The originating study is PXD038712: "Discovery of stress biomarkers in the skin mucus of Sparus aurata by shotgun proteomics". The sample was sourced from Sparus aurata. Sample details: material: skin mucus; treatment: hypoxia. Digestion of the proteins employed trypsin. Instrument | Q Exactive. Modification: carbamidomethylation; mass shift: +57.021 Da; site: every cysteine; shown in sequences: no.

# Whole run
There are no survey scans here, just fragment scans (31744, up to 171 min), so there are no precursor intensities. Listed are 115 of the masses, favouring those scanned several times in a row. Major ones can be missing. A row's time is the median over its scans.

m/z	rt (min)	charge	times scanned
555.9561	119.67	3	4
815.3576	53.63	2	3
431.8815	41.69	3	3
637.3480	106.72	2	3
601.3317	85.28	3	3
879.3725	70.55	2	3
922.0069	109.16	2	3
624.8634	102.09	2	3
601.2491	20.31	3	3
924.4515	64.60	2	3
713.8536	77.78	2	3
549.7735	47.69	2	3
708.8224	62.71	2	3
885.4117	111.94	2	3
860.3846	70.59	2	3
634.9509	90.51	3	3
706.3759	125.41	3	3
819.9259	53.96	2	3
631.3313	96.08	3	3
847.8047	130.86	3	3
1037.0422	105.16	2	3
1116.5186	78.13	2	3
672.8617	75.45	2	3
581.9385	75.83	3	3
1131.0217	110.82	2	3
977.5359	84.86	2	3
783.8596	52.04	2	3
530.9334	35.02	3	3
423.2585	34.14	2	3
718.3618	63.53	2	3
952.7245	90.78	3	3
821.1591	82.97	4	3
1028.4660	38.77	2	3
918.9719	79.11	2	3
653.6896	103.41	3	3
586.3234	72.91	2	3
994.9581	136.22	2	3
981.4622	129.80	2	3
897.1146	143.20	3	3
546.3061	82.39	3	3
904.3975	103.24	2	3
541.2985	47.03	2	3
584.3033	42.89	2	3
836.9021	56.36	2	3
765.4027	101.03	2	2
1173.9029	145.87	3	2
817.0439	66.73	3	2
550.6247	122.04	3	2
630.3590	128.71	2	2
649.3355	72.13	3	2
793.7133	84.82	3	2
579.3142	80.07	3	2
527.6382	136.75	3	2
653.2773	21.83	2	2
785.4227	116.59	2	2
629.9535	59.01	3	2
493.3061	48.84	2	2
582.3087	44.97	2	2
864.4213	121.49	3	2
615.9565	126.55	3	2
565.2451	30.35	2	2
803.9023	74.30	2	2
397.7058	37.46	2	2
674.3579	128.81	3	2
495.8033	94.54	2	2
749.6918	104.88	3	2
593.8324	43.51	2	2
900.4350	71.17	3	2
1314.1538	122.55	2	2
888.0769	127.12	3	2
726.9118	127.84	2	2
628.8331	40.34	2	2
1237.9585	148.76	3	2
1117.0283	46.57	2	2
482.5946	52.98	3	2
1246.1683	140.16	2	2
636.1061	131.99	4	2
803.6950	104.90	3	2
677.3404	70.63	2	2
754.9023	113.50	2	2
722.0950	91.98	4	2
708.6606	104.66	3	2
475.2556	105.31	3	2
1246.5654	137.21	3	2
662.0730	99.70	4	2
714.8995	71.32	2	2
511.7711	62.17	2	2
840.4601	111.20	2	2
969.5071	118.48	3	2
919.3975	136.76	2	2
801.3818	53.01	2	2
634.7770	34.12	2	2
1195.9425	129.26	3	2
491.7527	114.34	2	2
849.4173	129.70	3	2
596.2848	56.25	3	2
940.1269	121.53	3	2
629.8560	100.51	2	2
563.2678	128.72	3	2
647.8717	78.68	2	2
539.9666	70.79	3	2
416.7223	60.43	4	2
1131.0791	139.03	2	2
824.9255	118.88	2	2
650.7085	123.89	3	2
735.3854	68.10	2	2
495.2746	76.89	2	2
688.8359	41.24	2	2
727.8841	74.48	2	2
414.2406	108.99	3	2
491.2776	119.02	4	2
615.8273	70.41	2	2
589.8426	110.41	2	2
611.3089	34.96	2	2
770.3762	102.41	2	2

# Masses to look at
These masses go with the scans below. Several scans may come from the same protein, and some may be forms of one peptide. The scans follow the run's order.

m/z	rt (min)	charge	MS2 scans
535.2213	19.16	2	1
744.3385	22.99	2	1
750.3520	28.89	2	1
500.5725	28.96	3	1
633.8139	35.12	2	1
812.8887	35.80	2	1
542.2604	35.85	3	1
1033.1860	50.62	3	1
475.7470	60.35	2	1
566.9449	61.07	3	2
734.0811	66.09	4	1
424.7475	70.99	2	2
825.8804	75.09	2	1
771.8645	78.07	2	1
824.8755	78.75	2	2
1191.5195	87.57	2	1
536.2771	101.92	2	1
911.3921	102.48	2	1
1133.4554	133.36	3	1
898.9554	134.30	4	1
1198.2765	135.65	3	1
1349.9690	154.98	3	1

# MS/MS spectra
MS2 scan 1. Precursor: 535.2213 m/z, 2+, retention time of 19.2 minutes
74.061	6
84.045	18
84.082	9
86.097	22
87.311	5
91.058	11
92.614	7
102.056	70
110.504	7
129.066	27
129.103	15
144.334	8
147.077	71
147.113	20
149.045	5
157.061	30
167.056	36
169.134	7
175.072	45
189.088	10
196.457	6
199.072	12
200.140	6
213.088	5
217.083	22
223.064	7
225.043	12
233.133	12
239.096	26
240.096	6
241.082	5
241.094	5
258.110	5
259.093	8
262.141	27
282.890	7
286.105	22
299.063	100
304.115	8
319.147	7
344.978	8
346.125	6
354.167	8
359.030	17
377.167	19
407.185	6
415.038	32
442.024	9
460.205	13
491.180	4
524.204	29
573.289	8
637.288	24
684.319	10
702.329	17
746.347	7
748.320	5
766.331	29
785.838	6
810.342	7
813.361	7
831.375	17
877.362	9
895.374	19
Leading candidate: SSEELM[Oxidation]DDK
Confidence: 99%
Next best: none close
Source protein: Nuclear GTPase SLIP-GC-like (LOC115574915, A0A671Y5L5)
Peak labels: 147.11 is y1 +K, 262.14 is y2 +D, 377.17 is y3 +D, 524.20 is y4 +M[Oxidation], 637.29 is y5 +L, 319.15 is y5^2, 766.33 is y6 +E, 895.37 is y7 +E, 175.07 is b2 +SS, 304.12 is b3 +E, 129.10 is y1-H2O, 460.21 is y4-CH4SO, 573.29 is y5-CH4SO, 702.33 is y6-CH4SO, 748.32 is y6-H2O, 831.38 is y7-CH4SO, 877.36 is y7-H2O, 157.06 is b2-H2O, 286.11 is b3-H2O, 147.08 is a2, 346.13 is int. SEE, 491.18 is int. LM[Oxidation]DD, 84.05 is E-H2O immonium, 84.08 is K-NH3 immonium, 86.10 is L/I immonium, 102.06 is E immonium

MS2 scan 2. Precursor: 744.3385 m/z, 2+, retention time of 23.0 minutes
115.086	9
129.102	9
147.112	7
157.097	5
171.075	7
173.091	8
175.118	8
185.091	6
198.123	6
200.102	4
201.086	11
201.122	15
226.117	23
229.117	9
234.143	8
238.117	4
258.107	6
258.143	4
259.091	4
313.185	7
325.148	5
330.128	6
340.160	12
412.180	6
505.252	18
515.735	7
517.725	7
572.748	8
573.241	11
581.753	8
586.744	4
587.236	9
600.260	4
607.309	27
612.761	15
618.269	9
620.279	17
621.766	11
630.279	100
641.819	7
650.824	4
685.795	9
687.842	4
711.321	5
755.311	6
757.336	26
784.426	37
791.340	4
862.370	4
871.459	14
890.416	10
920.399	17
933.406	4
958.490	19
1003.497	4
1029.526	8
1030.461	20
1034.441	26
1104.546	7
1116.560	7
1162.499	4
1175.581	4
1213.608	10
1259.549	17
Leading candidate: VEPQNYHDACVR
Confidence: 99%
Next best: none close
Source protein: VWFD domain-containing protein (A0A671WTC0)
Peak labels: 175.12 is y1 +R, 505.25 is y4 +ACV, 620.28 is y5 +D, 757.34 is y6 +H, 920.40 is y7 +Y, 1034.44 is y8 +N, 517.73 is y8^2, 1162.50 is y9 +Q, 581.75 is y9^2, 1259.55 is y10 +P, 630.28 is y10^2, 229.12 is b2 +VE, 572.75 is y9-H2O^2, 573.24 is y9-NH3^2, 621.77 is y10-NH3^2, 685.80 is y11-H2O^2, 201.12 is a2, 198.12 is int. PQ-CO, 226.12 is int. PQ, 340.16 is int. PQN, 755.31 is int. PQNYHD
Likely also present: TSSPSASSPGGNALQK, 2+, precursor 744.87. Ions: 147.11 is y1, 618.27 is b7, 784.43 is y8, 871.46 is y9, 958.49 is y10, 1029.53 is y11, 1116.56 is y12, 1213.61 is y13

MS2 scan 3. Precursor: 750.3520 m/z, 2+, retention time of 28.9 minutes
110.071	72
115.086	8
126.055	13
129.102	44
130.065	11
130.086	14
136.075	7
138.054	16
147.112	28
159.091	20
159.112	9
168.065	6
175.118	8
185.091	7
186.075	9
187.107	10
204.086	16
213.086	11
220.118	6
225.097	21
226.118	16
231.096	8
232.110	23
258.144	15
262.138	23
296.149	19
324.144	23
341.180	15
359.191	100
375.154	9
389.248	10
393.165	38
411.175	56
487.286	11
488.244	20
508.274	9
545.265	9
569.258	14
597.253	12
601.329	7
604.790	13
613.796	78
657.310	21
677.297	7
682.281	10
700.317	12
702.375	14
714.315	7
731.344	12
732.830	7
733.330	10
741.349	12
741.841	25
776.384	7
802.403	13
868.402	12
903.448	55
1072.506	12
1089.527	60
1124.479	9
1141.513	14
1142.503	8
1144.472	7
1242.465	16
Leading candidate: WSHWTNSNKPDK
Confidence: 99%
Next best: none close
Source protein: VWFD domain-containing protein (A0A671WTC0)
Peak labels: 147.11 is y1 +K, 262.14 is y2 +D, 359.19 is y3 +P, 487.29 is y4 +K, 601.33 is y5 +N, 802.40 is y7 +NS, 903.45 is y8 +T, 1089.53 is y9 +W, 545.27 is y9^2, 613.80 is y10^2 +H, 657.31 is y11^2 +S, 411.18 is b3 +WSH, 597.25 is b4 +W, 1141.51 is b9, 677.30 is b11^2 +PD, 129.10 is y1-H2O, 130.09 is y1-NH3, 341.18 is y3-H2O, 1072.51 is y9-NH3, 604.79 is y10-H2O^2, 393.17 is b3-H2O, 1124.48 is b9-NH3, 569.26 is a4, 741.35 is precursor-H2O^2, 741.84 is precursor-NH3^2, 185.09 is int. PD-CO, 213.09 is int. PD, 225.10 is int. SH, 296.15 is int. HW-CO, 324.14 is int. HW, 110.07 is H immonium, 159.09 is W immonium

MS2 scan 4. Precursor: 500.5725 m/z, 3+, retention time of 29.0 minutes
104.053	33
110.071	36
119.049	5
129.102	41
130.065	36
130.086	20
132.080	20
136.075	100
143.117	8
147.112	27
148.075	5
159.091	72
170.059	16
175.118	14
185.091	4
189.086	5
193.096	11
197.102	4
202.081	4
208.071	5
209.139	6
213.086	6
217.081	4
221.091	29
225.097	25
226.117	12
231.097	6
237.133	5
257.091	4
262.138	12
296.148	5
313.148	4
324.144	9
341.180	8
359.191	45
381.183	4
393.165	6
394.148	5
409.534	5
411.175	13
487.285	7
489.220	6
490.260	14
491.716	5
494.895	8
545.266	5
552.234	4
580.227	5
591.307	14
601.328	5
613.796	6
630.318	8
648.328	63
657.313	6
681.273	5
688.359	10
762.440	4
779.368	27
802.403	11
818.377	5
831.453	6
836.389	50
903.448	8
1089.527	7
The same neutral mass as scan 3, in a different charge state and at about the same time. Shared peaks include scan 3's y4, y5, y7, y8, y9, y9^2, y10^2 and y11^2.
Leading candidate: WSHWTNSNKPDK
Confidence: 99%
Next best: none close
Source protein: VWFD domain-containing protein (A0A671WTC0)
Peak labels: 147.11 is y1 +K, 262.14 is y2 +D, 359.19 is y3 +P, 487.29 is y4 +K, 601.33 is y5 +N, 688.36 is y6 +S, 802.40 is y7 +N, 903.45 is y8 +T, 1089.53 is y9 +W, 545.27 is y9^2, 613.80 is y10^2 +H, 409.53 is y10^3, 657.31 is y11^2 +S, 411.18 is b3 +WSH, 129.10 is y1-H2O, 130.09 is y1-NH3, 341.18 is y3-H2O, 393.17 is b3-H2O, 494.90 is precursor-NH3^3, 110.07 is H immonium, 159.09 is W immonium
Likely also present: YGMGTSVER, 2+, precursor 500.23. Ions: 175.12 is y1, 221.09 is b2, 490.26 is y4, 591.31 is y5, 648.33 is y6, 779.37 is y7, 836.39 is y8

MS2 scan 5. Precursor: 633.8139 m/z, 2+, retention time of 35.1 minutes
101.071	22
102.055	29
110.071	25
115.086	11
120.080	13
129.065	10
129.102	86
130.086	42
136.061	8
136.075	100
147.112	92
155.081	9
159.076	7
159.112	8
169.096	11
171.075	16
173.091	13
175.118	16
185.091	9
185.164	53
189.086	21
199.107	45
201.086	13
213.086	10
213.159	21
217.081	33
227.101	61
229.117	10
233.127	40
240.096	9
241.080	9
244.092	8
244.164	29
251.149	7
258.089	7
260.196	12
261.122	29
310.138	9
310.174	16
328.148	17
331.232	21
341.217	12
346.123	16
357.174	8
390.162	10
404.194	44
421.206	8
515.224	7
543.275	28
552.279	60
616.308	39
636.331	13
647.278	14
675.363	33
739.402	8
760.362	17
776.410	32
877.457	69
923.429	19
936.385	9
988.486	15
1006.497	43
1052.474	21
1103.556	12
Leading candidate: YPETTGTADAIK
Confidence: 99%
Next best: none close
Source protein: Zgc:162944 (zgc:162944, A0A671UWL9)
Peak labels: 147.11 is y1 +K, 260.20 is y2 +I, 331.23 is y3 +A, 675.36 is y7, 776.41 is y8 +T, 877.46 is y9 +T, 1006.50 is y10 +E, 1103.56 is y11 +P, 552.28 is y11^2, 261.12 is b2 +YP, 390.16 is b3 +E, 936.39 is b9, 129.10 is y1-H2O, 130.09 is y1-NH3, 988.49 is y10-H2O, 543.28 is y11-H2O^2, 233.13 is a2, 155.08 is int. TA-H2O, 159.08 is int. TG, 173.09 is int. TA, 199.11 is int. PE-CO, 227.10 is int. PE, 310.14 is int. PET-H2O, 328.15 is int. PET, 102.06 is E immonium, 136.08 is Y immonium
Likely also present: TDEYLDQPCK, 2+, precursor 634.78. Ions: 217.08 is b2, 346.12 is b3, 404.19 is y3, 647.28 is y5, 760.36 is y6, 923.43 is y7

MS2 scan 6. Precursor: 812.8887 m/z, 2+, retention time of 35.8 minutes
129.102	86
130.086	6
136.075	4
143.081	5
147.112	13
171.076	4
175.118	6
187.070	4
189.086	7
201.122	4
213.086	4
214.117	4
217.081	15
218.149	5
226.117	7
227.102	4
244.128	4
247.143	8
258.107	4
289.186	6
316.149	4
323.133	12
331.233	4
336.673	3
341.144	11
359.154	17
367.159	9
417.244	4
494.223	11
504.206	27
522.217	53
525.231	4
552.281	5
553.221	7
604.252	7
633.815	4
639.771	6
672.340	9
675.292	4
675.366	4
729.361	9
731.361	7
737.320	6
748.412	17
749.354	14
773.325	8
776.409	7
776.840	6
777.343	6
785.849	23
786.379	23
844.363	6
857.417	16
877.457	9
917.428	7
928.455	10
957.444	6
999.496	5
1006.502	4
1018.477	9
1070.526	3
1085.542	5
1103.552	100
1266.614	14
Against scan 5, the neutral mass is about 358.15 Da heavier. Shared peaks include scan 5's y1, y3, y7, y8, y9, y10, y11 and y11^2.
Leading candidate: DDKYPETTGTADAIK
Confidence: 98%
Next best: none close
Source protein: Zgc:162944 (zgc:162944, A0A671UWL9)
Peak labels: 147.11 is y1 +K, 331.23 is y3 +AI, 675.37 is y7, 776.41 is y8 +T, 877.46 is y9 +T, 1006.50 is y10 +E, 1103.55 is y11 +P, 552.28 is y11^2, 1266.61 is y12 +Y, 633.82 is y12^2, 359.15 is b3 +DDK, 522.22 is b4 +Y, 129.10 is y1-H2O, 130.09 is y1-NH3, 1085.54 is y11-H2O, 341.14 is b3-H2O, 504.21 is b4-H2O, 494.22 is a4, 258.11 is int. ADA, 136.08 is Y immonium

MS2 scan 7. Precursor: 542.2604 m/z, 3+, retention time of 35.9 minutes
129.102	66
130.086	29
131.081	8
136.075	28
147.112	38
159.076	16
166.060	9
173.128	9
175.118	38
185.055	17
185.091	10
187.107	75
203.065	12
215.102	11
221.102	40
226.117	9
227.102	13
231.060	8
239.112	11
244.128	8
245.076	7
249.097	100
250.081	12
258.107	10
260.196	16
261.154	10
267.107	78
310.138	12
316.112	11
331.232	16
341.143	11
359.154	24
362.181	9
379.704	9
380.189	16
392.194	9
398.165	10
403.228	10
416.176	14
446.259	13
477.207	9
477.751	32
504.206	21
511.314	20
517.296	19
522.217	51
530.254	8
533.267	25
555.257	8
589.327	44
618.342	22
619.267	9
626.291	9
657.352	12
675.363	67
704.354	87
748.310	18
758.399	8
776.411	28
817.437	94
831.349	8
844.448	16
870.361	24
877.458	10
Same neutral mass as scan 6, in a different charge state and at about the same time. The peaks in common include scan 6's b3, b4, y1, y3, y7, y8 and y9.
Leading candidate: DDKYPETTGTADAIK
Confidence: 99%
Next best: none close
Source protein: Zgc:162944 (zgc:162944, A0A671UWL9)
Peak labels: 147.11 is y1 +K, 260.20 is y2 +I, 331.23 is y3 +A, 446.26 is y4 +D, 517.30 is y5 +A, 618.34 is y6 +T, 675.36 is y7 +G, 776.41 is y8 +T, 877.46 is y9 +T, 231.06 is b2 +DD, 359.15 is b3 +K, 522.22 is b4 +Y, 619.27 is b5 +P, 310.14 is b5^2, 748.31 is b6 +E, 129.10 is y1-H2O, 130.09 is y1-NH3, 657.35 is y7-H2O, 758.40 is y8-H2O, 379.70 is y8-H2O^2, 341.14 is b3-H2O, 504.21 is b4-H2O, 831.35 is b7-H2O, 416.18 is b7-H2O^2, 203.07 is a2, 258.11 is int. ADA, 136.08 is Y immonium
Likely also present: EHIDSVLDR, 2+, precursor 542.28. Ions: 175.12 is y1, 267.11 is b2, 380.19 is b3, 403.23 is y3, 589.33 is y5, 704.35 is y6, 817.44 is y7

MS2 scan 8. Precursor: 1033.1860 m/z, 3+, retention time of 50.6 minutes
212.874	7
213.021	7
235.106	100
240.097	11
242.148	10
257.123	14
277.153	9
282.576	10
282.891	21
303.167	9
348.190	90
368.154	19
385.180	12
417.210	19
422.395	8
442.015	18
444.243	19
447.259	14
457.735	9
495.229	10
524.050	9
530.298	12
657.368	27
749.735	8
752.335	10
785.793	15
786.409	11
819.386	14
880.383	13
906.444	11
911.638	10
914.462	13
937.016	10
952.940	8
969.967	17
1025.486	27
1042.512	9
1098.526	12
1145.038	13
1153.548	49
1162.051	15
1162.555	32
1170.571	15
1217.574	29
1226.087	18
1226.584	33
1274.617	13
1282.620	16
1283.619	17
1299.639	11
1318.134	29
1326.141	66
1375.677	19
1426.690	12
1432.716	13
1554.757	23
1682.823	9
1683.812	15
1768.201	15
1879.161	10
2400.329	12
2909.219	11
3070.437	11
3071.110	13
Leading candidate: AYLVSLQQQQQQQQQQQQQEGRPAEK
Confidence: 99%
Next best: none close
Source protein: non-specific serine/threonine protein kinase (TNIK, A0A671YS93)
Peak labels: 444.24 is y4, 657.37 is y6 +GR, 786.41 is y7 +E, 914.46 is y8 +Q, 457.74 is y8^2, 1042.51 is y9 +Q, 1170.57 is y10 +Q, 1426.69 is y12 +QQ, 1554.76 is y13 +Q, 1682.82 is y14 +Q, 969.97 is y16^2 +QQ, 1162.05 is y19^2 +QQQ, 1226.09 is y20^2 +Q, 1282.62 is y21^2 +L, 1326.14 is y22^2 +S, 1375.68 is y23^2 +V, 235.11 is b2 +AY, 348.19 is b3 +L, 447.26 is b4 +V, 1025.49 is y9-NH3, 1153.55 is y10-NH3, 1217.57 is y20-NH3^2, 242.15 is int. LQ, 257.12 is int. QQ, 277.15 is int. YL, 385.18 is int. QQQ, 1162.56 is y19^2 iso1, 1226.58 is y20^2 iso1

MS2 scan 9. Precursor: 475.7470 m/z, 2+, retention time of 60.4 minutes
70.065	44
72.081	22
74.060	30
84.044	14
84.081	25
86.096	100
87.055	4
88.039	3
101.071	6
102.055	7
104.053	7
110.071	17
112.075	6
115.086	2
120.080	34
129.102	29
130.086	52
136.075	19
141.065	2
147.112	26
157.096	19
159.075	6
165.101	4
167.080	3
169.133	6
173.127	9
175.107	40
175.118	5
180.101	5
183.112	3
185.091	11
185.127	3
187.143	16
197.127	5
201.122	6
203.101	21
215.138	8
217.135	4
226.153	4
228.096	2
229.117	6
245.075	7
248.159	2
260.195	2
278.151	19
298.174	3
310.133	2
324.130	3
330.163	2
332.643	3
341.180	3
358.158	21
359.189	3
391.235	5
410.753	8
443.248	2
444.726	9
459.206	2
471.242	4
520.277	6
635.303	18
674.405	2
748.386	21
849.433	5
Leading candidate: TTIDEIMK
Confidence: 99%
Next best: none close
Source protein: Nuclear GTPase SLIP-GC-like (LOC115574915, A0A671Y5L5)
Peak labels: 147.11 is y1 +K, 278.15 is y2 +M, 391.24 is y3 +I, 520.28 is y4 +E, 635.30 is y5 +D, 748.39 is y6 +I, 849.43 is y7 +T, 203.10 is b2 +TT, 129.10 is y1-H2O, 130.09 is y1-NH3, 185.09 is b2-H2O, 298.17 is b3-H2O, 74.06 is a1, 175.11 is a2, 187.14 is int. TI-CO, 197.13 is int. TI-H2O, 201.12 is int. ID-CO, 215.14 is int. TI, 229.12 is int. ID, 245.08 is int. DE, 330.16 is int. TID, 358.16 is int. IDE, 459.21 is int. TIDE, 471.24 is int. IDEI, 84.04 is E-H2O immonium, 84.08 is K-NH3 immonium, 86.10 is L/I immonium, 88.04 is D immonium, 102.06 is E immonium, 104.05 is M immonium

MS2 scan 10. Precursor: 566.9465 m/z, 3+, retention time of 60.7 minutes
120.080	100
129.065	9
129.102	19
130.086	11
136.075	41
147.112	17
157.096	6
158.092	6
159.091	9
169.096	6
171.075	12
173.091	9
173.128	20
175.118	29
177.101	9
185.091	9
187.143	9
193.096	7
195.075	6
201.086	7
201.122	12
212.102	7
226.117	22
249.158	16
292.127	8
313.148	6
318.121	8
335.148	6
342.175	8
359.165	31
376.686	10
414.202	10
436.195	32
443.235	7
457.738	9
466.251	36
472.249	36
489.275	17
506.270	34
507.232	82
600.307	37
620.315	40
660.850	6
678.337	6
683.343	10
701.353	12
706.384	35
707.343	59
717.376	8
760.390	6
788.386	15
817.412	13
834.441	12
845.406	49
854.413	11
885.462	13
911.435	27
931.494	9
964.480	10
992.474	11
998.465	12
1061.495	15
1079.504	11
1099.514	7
Leading candidate: RSDIQTSGFSLATCR
Confidence: 99%
Next best: none close
Source protein: Calpain-2 catalytic subunit (CAPN2, A0A671TE09)
Peak labels: 175.12 is y1 +R, 335.15 is y2 +C, 436.20 is y3 +T, 507.23 is y4 +A, 620.32 is y5 +L, 707.34 is y6 +S, 854.41 is y7 +F, 911.44 is y8 +G, 998.47 is y9 +S, 1099.51 is y10 +T, 359.17 is b3 +RSD, 472.25 is b4 +I, 600.31 is b5 +Q, 701.35 is b6 +T, 788.39 is b7 +S, 845.41 is b8 +G, 992.47 is b9 +F, 1079.50 is b10 +S, 158.09 is y1-NH3, 318.12 is y2-NH3, 683.34 is b6-H2O, 342.18 is b6-H2O^2, 414.20 is b8-H2O^2, 1061.50 is b10-H2O, 760.39 is a7, 817.41 is a8, 964.48 is a9, 173.09 is int. AT, 173.13 is int. SL-CO, 201.12 is int. SL, 292.13 is int. SGF, 120.08 is F immonium

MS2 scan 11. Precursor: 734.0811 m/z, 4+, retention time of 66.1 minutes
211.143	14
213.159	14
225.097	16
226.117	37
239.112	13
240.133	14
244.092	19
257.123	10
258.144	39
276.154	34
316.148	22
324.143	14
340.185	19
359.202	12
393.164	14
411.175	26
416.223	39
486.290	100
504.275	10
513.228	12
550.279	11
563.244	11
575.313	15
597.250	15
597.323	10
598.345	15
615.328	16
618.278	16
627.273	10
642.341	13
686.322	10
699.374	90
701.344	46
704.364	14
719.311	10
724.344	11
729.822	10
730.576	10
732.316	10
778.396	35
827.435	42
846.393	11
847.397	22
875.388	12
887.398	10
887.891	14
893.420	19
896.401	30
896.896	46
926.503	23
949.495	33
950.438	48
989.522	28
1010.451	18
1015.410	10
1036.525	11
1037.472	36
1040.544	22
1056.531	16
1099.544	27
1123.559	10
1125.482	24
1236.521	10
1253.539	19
Leading candidate: WSHWTNSNKPDKGDQN[Deamidated]SGDYEPIEK
Confidence: 25%
Next best: WSHWTN[Deamidated]SNKPDKGDQNSGDYEPIEK, probability 25%; WSHWTNSN[Deamidated]KPDKGDQNSGDYEPIEK, probability 20%; WSHWTNSNKPDKGDQNSGDYEPIEK at M+1, probability 10%; none of these, probability 20%
Source protein: VWFD domain-containing protein (A0A671WTC0), if the peptide is right
Peak labels for the leading candidate: 276.15 is y2 +EK, 486.29 is y4 +PI, 615.33 is y5 +E, 778.40 is y6 +Y, 893.42 is y7 +D, 950.44 is y8 +G, 1037.47 is y9 +S, 896.90 is y16^2, 887.40 is y23^3, 411.18 is b3 +WSH, 597.25 is b4 +W, 719.31 is b19^3, 258.14 is y2-H2O, 597.32 is y5-H2O, 887.89 is y16-H2O^2, 1253.54 is y22-NH3^2, 393.16 is b3-H2O, 729.82 is precursor-NH3^4, 340.19 is int. EPI, 513.23 is int. PDKGD

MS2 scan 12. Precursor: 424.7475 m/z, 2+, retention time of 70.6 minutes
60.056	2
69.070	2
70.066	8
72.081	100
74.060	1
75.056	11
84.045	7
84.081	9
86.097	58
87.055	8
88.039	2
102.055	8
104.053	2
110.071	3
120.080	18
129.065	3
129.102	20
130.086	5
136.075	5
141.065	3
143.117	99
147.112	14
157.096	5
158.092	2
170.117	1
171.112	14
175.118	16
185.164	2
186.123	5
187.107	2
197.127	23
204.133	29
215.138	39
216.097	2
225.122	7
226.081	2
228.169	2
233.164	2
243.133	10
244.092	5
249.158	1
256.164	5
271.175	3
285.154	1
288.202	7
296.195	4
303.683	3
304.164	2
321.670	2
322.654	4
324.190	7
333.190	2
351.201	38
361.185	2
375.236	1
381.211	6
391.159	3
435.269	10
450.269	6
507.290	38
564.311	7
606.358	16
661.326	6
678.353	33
Leading candidate: ELVGVFGK
Confidence: 99%
Next best: none close
Source protein: Nuclear GTPase SLIP-GC-like (LOC115574915, A0A671Y5L5)
Peak labels: 147.11 is y1 +K, 204.13 is y2 +G, 351.20 is y3 +F, 450.27 is y4 +V, 507.29 is y5 +G, 606.36 is y6 +V, 303.68 is y6^2, 243.13 is b2 +EL, 129.10 is y1-H2O, 130.09 is y1-NH3, 186.12 is y2-H2O, 187.11 is y2-NH3, 333.19 is y3-H2O, 225.12 is b2-H2O, 324.19 is b3-H2O, 381.21 is b4-H2O, 102.06 is a1, 215.14 is a2, 157.10 is int. VG, 256.16 is int. VGV, 304.16 is int. GVF, 361.19 is int. GVFG, 72.08 is V immonium, 84.05 is E-H2O immonium, 84.08 is K-NH3 immonium, 86.10 is L/I immonium, 120.08 is F immonium

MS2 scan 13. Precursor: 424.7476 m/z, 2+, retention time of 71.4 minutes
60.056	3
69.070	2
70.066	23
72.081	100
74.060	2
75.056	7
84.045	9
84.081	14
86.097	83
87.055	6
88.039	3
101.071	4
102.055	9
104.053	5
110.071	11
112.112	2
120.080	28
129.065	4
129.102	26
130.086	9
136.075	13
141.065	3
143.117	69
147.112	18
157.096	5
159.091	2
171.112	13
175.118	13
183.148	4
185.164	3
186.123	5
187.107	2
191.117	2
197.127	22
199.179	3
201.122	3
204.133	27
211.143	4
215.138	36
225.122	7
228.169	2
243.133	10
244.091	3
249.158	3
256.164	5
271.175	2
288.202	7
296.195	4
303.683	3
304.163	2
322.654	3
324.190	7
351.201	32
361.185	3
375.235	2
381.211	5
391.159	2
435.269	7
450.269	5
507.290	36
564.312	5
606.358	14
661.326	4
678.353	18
The same precursor as scan 12. Shared peaks include scan 12's b2, y1, y2, y3, y4, y5, y6 and y6^2.
Leading candidate: ELVGVFGK
Confidence: 99%
Next best: none close
Source protein: Nuclear GTPase SLIP-GC-like (LOC115574915, A0A671Y5L5)
Peak labels: 147.11 is y1 +K, 204.13 is y2 +G, 351.20 is y3 +F, 450.27 is y4 +V, 507.29 is y5 +G, 606.36 is y6 +V, 303.68 is y6^2, 243.13 is b2 +EL, 129.10 is y1-H2O, 130.09 is y1-NH3, 186.12 is y2-H2O, 187.11 is y2-NH3, 225.12 is b2-H2O, 324.19 is b3-H2O, 381.21 is b4-H2O, 102.06 is a1, 215.14 is a2, 157.10 is int. VG, 256.16 is int. VGV, 304.16 is int. GVF, 361.19 is int. GVFG, 72.08 is V immonium, 84.05 is E-H2O immonium, 84.08 is K-NH3 immonium, 86.10 is L/I immonium, 120.08 is F immonium

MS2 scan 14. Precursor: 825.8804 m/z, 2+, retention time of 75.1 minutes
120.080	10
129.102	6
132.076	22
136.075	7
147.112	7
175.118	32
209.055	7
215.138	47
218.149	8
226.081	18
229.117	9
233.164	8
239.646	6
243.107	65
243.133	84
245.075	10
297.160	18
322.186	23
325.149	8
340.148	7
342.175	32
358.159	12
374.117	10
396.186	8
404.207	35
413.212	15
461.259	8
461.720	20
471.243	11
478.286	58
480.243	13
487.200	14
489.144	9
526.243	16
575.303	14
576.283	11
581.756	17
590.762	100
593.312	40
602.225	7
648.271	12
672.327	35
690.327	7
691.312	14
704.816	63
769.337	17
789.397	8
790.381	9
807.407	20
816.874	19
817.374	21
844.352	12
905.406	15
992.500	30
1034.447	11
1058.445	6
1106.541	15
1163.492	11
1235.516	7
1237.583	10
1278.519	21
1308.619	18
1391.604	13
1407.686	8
Leading candidate: IEIDEEDVDDRFR
Confidence: 99%
Next best: none close
Source protein: Calpain-2 catalytic subunit (CAPN2, A0A671TE09)
Peak labels: 175.12 is y1 +R, 322.19 is y2 +F, 478.29 is y3 +R, 593.31 is y4 +D, 807.41 is y6 +VD, 404.21 is y6^2, 461.72 is y7^2 +D, 526.24 is y8^2 +E, 590.76 is y9^2 +E, 648.27 is y10^2 +D, 704.82 is y11^2 +I, 769.34 is y12^2 +E, 243.13 is b2 +IE, 471.24 is b4 +ID, 844.35 is b7 +EED, 1058.45 is b9 +VD, 461.26 is y3-NH3, 575.30 is y4-H2O, 576.28 is y4-NH3, 690.33 is y5-H2O, 691.31 is y5-NH3, 789.40 is y6-H2O, 790.38 is y6-NH3, 905.41 is y7-NH3, 1034.45 is y8-NH3, 1163.49 is y9-NH3, 581.76 is y9-H2O^2, 1278.52 is y10-NH3, 1391.60 is y11-NH3, 215.14 is a2, 816.87 is precursor-H2O^2, 817.37 is precursor-NH3^2, 229.12 is int. ID, 245.08 is int. DE, 340.15 is int. EID-H2O, 358.16 is int. EID, 374.12 is int. DEE, 487.20 is int. EIDE, 489.14 is int. DEED, 120.08 is F immonium

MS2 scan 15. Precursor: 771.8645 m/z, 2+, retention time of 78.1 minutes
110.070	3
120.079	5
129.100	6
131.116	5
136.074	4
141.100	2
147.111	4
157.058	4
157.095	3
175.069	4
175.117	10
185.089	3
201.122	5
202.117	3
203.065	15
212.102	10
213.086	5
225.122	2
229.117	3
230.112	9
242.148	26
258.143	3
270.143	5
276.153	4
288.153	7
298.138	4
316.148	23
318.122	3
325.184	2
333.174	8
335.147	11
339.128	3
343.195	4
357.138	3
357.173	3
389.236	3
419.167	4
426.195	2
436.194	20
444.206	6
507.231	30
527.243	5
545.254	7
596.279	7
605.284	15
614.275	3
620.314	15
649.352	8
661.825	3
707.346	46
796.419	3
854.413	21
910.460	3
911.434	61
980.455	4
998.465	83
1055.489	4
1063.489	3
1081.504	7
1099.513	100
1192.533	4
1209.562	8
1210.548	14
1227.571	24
Against scan 10, this peptide measures about 156.10 Da lighter. The peaks in common include scan 10's y3, y4, y5, y6, y7, y8, y9 and y10. Shifted by that mass: that scan's b3 to 203.07 (b2 here), b4 to 316.15 (b3 here), b5 to 444.21 (b4 here), b6 to 545.25 (b5 here).
Leading candidate: SDIQTSGFSLATCR
Confidence: 99%
Next best: none close
Source protein: Calpain-2 catalytic subunit (CAPN2, A0A671TE09)
Peak labels: 175.12 is y1 +R, 335.15 is y2 +C, 436.19 is y3 +T, 507.23 is y4 +A, 620.31 is y5 +L, 707.35 is y6 +S, 854.41 is y7 +F, 911.43 is y8 +G, 998.47 is y9 +S, 1099.51 is y10 +T, 1227.57 is y11 +Q, 203.07 is b2 +SD, 316.15 is b3 +I, 444.21 is b4 +Q, 545.25 is b5 +T, 318.12 is y2-NH3, 419.17 is y3-NH3, 980.46 is y9-H2O, 1081.50 is y10-H2O, 1209.56 is y11-H2O, 1210.55 is y11-NH3, 605.28 is y11-H2O^2, 661.83 is y12-H2O^2, 298.14 is b3-H2O, 426.20 is b4-H2O, 527.24 is b5-H2O, 614.28 is b6-H2O, 175.07 is a2, 288.15 is a3, 201.12 is int. SL, 202.12 is int. QT-CO, 212.10 is int. QT-H2O, 229.12 is int. DI, 230.11 is int. QT, 242.15 is int. IQ, 325.18 is int. IQT-H2O, 343.20 is int. IQT, 357.17 is int. DIQ, 120.08 is F immonium

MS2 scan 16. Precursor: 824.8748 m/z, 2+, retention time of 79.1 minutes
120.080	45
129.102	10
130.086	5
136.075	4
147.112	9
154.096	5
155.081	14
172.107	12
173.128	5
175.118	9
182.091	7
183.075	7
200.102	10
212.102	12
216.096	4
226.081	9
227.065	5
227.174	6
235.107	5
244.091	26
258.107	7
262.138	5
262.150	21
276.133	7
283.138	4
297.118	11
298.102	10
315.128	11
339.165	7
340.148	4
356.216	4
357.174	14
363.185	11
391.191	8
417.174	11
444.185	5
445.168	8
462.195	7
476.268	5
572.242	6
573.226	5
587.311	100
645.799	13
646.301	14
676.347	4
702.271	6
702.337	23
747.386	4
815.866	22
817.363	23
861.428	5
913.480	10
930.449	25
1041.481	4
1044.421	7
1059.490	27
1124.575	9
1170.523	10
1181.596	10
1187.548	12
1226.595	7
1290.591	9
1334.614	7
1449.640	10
Leading candidate: QADFQELDDPVESR
Confidence: 99%
Next best: none close
Source protein: Calpain-2 catalytic subunit (CAPN2, A0A671TE09)
Peak labels: 175.12 is y1 +R, 262.15 is y2 +S, 391.19 is y3 +E, 587.31 is y5 +PV, 702.34 is y6 +D, 817.36 is y7 +D, 930.45 is y8 +L, 1059.49 is y9 +E, 1187.55 is y10 +Q, 1334.61 is y11 +F, 1449.64 is y12 +D, 200.10 is b2 +QA, 315.13 is b3 +D, 462.20 is b4 +F, 1041.48 is y9-H2O, 1170.52 is y10-NH3, 182.09 is b2-H2O, 183.08 is b2-NH3, 297.12 is b3-H2O, 298.10 is b3-NH3, 444.19 is b4-H2O, 445.17 is b4-NH3, 572.24 is b5-H2O, 573.23 is b5-NH3, 702.27 is b6-NH3, 1044.42 is b9-H2O, 172.11 is a2, 815.87 is precursor-H2O^2, 258.11 is int. QE, 276.13 is int. FQ, 120.08 is F immonium
Likely also present: QDLPNAM[Oxidation]NAAEITDK, 2+, precursor 823.89. Ions: 147.11 is y1, 244.09 is b2, 262.14 is y2, 357.17 is b3, 363.19 is y3, 476.27 is y4, 676.35 is y6, 747.39 is y7, 861.43 is y8, 1290.59 is y12

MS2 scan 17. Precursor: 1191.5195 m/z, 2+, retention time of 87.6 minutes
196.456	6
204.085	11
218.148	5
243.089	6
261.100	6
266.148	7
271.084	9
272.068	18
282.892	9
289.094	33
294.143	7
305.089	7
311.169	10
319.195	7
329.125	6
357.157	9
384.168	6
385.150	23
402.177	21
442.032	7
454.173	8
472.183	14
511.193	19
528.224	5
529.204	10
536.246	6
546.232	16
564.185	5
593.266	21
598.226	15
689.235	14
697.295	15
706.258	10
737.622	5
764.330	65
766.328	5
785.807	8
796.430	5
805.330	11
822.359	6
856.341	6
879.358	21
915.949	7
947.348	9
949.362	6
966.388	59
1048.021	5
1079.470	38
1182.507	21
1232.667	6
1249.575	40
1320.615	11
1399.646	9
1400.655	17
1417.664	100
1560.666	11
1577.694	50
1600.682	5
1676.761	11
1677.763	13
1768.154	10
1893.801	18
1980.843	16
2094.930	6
Leading candidate: QCISGCVCPAGLLSDGNGGCTAK
Confidence: 99%
Next best: none close
Source protein: VWFD domain-containing protein (A0A671WTC0)
Peak labels: 218.15 is y2 +AK, 319.20 is y3 +T, 536.25 is y5 +GC, 593.27 is y6 +G, 764.33 is y8 +GN, 879.36 is y9 +D, 966.39 is y10 +S, 1079.47 is y11 +L, 1249.58 is y13 +GL, 1320.62 is y14 +A, 1417.66 is y15 +P, 1577.69 is y16 +C, 1676.76 is y17 +V, 1893.80 is y19 +GC, 1980.84 is y20 +S, 289.09 is b2 +QC, 402.18 is b3 +I, 546.23 is b5 +SG, 706.26 is b6 +C, 805.33 is b7 +V, 949.36 is y10-NH3, 1399.65 is y15-H2O, 1560.67 is y16-NH3, 271.08 is b2-H2O, 272.07 is b2-NH3, 384.17 is b3-H2O, 385.15 is b3-NH3, 472.18 is b4-NH3, 528.22 is b5-H2O, 529.20 is b5-NH3, 689.24 is b6-NH3, 947.35 is b8-H2O, 1600.68 is b15-H2O, 261.10 is a2, 1182.51 is precursor-H2O^2, 305.09 is int. SGC, 329.13 is int. CPA, 357.16 is int. VCP, 1677.76 is y17 iso1

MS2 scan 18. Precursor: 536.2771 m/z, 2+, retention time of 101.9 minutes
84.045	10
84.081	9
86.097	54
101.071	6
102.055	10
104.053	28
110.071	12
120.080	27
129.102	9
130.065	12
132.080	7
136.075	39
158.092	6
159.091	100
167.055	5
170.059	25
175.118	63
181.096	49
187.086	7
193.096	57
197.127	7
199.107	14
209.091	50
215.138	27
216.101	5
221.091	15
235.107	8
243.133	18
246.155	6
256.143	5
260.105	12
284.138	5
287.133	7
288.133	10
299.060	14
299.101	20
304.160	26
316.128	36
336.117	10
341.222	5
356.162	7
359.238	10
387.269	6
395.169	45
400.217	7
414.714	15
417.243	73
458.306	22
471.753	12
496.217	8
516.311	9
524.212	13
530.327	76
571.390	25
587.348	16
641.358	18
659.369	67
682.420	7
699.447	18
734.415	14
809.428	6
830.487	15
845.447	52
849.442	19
Leading candidate: EPWEILER
Confidence: 99%
Next best: none close
Source protein: Nuclear GTPase SLIP-GC-like (LOC115574915, A0A671Y5L5)
Peak labels: 175.12 is y1 +R, 304.16 is y2 +E, 417.24 is y3 +L, 530.33 is y4 +I, 659.37 is y5 +E, 845.45 is y6 +W, 471.75 is y7^2 +P, 158.09 is y1-NH3, 287.13 is y2-NH3, 400.22 is y3-NH3, 641.36 is y5-H2O, 414.71 is y6-NH3^2, 209.09 is b2-H2O, 395.17 is b3-H2O, 524.21 is b4-H2O, 102.06 is a1, 199.11 is a2, 256.14 is int. PW-CO, 284.14 is int. PW, 288.13 is int. WE-CO, 316.13 is int. WE, 84.05 is E-H2O immonium, 86.10 is L/I immonium, 159.09 is W immonium
Likely also present: ELMQIVLAR, 2+, precursor 536.81. Ions: 243.13 is b2, 246.16 is y2, 359.24 is y3, 458.31 is y4, 571.39 is y5, 699.45 is y6, 830.49 is y7

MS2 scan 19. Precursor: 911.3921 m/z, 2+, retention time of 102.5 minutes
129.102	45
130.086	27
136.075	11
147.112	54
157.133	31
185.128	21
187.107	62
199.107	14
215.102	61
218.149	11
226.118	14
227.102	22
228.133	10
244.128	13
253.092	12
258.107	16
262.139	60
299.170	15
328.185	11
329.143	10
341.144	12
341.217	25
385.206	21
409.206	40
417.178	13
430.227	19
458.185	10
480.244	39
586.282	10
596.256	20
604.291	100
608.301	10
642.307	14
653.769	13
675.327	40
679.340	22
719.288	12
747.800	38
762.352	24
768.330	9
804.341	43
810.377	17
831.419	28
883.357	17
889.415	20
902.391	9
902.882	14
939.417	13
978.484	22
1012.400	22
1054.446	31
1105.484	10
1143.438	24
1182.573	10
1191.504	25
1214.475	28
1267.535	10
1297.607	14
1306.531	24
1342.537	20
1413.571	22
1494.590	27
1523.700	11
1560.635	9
Leading candidate: not identified

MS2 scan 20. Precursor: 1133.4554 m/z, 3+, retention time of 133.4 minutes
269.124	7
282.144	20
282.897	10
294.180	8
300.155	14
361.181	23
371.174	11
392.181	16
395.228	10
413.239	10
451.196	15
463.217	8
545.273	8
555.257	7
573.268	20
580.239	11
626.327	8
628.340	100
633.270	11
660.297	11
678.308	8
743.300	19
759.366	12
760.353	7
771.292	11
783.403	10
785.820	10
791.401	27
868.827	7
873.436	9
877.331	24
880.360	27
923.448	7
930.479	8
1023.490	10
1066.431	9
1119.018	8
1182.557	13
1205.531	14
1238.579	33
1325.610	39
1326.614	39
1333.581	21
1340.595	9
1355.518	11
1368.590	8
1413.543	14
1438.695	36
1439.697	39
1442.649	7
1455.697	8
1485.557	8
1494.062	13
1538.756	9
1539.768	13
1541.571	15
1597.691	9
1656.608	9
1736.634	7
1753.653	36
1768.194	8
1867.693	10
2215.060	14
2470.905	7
Leading candidate: TPTICPLFCDYYNPDGECEWHYESCGK
Confidence: 99%
Next best: none close
Source protein: VWFD domain-containing protein (A0A671WTC0)
Peak labels: 451.20 is y4, 580.24 is y5 +E, 743.30 is y6 +Y, 880.36 is y7 +H, 1066.43 is y8 +W, 1355.52 is y10 +CE, 1541.57 is y12 +GE, 771.29 is y12^2, 1656.61 is y13 +D, 1753.65 is y14 +P, 877.33 is y14^2, 1867.69 is y15 +N, 1413.54 is y22^2, 300.16 is b3 +TPT, 413.24 is b4 +I, 573.27 is b5 +C, 783.40 is b7 +PL, 930.48 is b8 +F, 1205.53 is b10 +CD, 1368.59 is b11 +Y, 1736.63 is y14-NH3, 282.14 is b3-H2O, 395.23 is b4-H2O, 555.26 is b5-H2O, 545.27 is a5, 1340.60 is a11, 371.17 is int. ICP, 633.27 is int. PLFCD

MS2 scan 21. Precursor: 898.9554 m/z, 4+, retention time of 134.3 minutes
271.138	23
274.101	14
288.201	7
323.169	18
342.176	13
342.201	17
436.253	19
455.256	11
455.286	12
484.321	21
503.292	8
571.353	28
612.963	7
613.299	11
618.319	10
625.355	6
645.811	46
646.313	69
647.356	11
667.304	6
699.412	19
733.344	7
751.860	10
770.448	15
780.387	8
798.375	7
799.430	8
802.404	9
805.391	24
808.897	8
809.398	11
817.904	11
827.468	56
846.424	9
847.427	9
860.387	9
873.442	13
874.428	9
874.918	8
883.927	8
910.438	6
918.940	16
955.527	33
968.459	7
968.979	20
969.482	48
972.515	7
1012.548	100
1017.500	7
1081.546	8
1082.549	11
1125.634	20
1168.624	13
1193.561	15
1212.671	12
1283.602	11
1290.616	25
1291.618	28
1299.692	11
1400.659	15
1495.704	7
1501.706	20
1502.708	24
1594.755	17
Leading candidate: AQAALQAVNALHGGGMGSMAISADASSIGGAGAQSPVLR
Confidence: 90%
Next best: none close
Source protein: Polypyrimidine tract-binding protein 1 (PTBP1, A0A671YY51)
Peak labels: 288.20 is y2 +LR, 484.32 is y4 +PV, 571.35 is y5 +S, 699.41 is y6 +Q, 770.45 is y7 +A, 827.47 is y8 +G, 955.53 is y10 +GA, 1012.55 is y11 +G, 1125.63 is y12 +I, 1212.67 is y13 +S, 1299.69 is y14 +S, 271.14 is b3 +AQA, 342.18 is b4 +A, 455.26 is b5 +L, 817.90 is b18^2, 918.94 is b20^2 +MA, 808.90 is b18-H2O^2, 1502.71 is b34-H2O^2, 1594.76 is b36-H2O^2, 274.10 is int. SAD, 809.40 is b18-H2O^2 iso1

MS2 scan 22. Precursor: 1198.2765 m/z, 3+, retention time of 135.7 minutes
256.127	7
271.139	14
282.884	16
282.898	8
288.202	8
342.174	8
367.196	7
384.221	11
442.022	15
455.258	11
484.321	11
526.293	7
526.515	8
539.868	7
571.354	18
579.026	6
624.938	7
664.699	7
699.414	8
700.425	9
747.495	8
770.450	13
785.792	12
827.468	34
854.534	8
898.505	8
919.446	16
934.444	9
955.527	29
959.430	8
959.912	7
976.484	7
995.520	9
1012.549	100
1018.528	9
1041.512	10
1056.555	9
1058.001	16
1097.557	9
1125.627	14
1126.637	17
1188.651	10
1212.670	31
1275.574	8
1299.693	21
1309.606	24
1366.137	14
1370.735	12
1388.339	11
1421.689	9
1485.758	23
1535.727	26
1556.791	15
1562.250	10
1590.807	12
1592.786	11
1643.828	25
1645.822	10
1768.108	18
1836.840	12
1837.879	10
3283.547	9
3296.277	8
The same neutral mass as scan 21, at another charge. The peaks in common include scan 21's y6, y7, y8, y10, y11, y12, y13 and y14.
Leading candidate: AQAALQAVNALHGGGMGSMAISADASSIGGAGAQSPVLR
Confidence: 90%
Next best: none close
Source protein: Polypyrimidine tract-binding protein 1 (PTBP1, A0A671YY51)
Peak labels: 288.20 is y2 +LR, 484.32 is y4 +PV, 571.35 is y5 +S, 699.41 is y6 +Q, 770.45 is y7 +A, 827.47 is y8 +G, 898.51 is y9 +A, 955.53 is y10 +G, 1012.55 is y11 +G, 1125.63 is y12 +I, 1212.67 is y13 +S, 1299.69 is y14 +S, 1370.74 is y15 +A, 1485.76 is y16 +D, 1556.79 is y17 +A, 1643.83 is y18 +S, 271.14 is b3 +AQA, 342.17 is b4 +A, 455.26 is b5 +L, 1188.65 is b12, 995.52 is y11-NH3, 384.22 is int. QAAL, 1126.64 is y12 iso1

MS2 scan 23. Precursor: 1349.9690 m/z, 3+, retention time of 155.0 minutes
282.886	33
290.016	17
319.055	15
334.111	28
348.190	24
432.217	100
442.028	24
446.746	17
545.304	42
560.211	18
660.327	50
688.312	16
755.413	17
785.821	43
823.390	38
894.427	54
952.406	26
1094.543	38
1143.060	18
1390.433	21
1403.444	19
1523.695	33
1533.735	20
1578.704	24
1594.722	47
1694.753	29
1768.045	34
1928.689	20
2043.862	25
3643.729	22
Leading candidate: unidentified

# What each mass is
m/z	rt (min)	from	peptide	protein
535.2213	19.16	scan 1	SSEELM[Oxidation]DDK	Nuclear GTPase SLIP-GC-like (A0A671Y5L5)
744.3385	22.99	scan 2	VEPQNYHDACVR	VWFD domain-containing protein (A0A671WTC0)
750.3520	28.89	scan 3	WSHWTNSNKPDK	VWFD domain-containing protein (A0A671WTC0)
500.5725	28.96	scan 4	WSHWTNSNKPDK	VWFD domain-containing protein (A0A671WTC0)
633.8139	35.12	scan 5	YPETTGTADAIK	Zgc:162944 (A0A671UWL9)
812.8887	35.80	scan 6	DDKYPETTGTADAIK	Zgc:162944 (A0A671UWL9)
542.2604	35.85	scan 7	DDKYPETTGTADAIK	Zgc:162944 (A0A671UWL9)
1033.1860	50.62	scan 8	AYLVSLQQQQQQQQQQQQQEGRPAEK	TNIK
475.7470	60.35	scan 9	TTIDEIMK	Nuclear GTPase SLIP-GC-like (A0A671Y5L5)
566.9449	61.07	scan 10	RSDIQTSGFSLATCR	CAPN2
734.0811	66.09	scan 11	WSHWTNSNKPDKGDQN[Deamidated]SGDYEPIEK (only a guess)	VWFD domain-containing protein (A0A671WTC0), if the peptide is right
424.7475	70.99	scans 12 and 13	ELVGVFGK	Nuclear GTPase SLIP-GC-like (A0A671Y5L5)
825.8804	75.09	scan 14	IEIDEEDVDDRFR	CAPN2
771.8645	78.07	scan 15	SDIQTSGFSLATCR	CAPN2
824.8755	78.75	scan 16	QADFQELDDPVESR	CAPN2
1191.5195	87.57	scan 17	QCISGCVCPAGLLSDGNGGCTAK	VWFD domain-containing protein (A0A671WTC0)
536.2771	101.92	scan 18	EPWEILER	Nuclear GTPase SLIP-GC-like (A0A671Y5L5)
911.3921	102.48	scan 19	unknown	-
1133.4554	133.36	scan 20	TPTICPLFCDYYNPDGECEWHYESCGK	VWFD domain-containing protein (A0A671WTC0)
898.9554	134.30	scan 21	AQAALQAVNALHGGGMGSMAISADASSIGGAGAQSPVLR	PTBP1
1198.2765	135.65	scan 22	AQAALQAVNALHGGGMGSMAISADASSIGGAGAQSPVLR	PTBP1
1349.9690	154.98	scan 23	unknown	-

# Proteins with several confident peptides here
- Scans 1, 9, 12, 13 and 18: 4 peptides of Nuclear GTPase SLIP-GC-like (LOC115574915, A0A671Y5L5). These scans cover residues 175-182, 277-285, 384-391 and 688-695 of its 796 residues.
- Scans 2, 3, 4, 17 and 20: 4 peptides of VWFD domain-containing protein (A0A671WTC0). These scans cover residues 759-781, 1029-1040, 1076-1102 and 1232-1243 of its 1322 residues. Scan 11 may belong here too.
- Scans 5, 6 and 7: 2 peptides of Zgc:162944 (zgc:162944, A0A671UWL9). These scans cover residues 188-202 of its 254 residues.
- Scans 10, 14, 15 and 16: 4 peptides of Calpain-2 catalytic subunit (CAPN2, A0A671TE09). These scans cover residues 503-516, 520-532 and 561-575 of its 691 residues.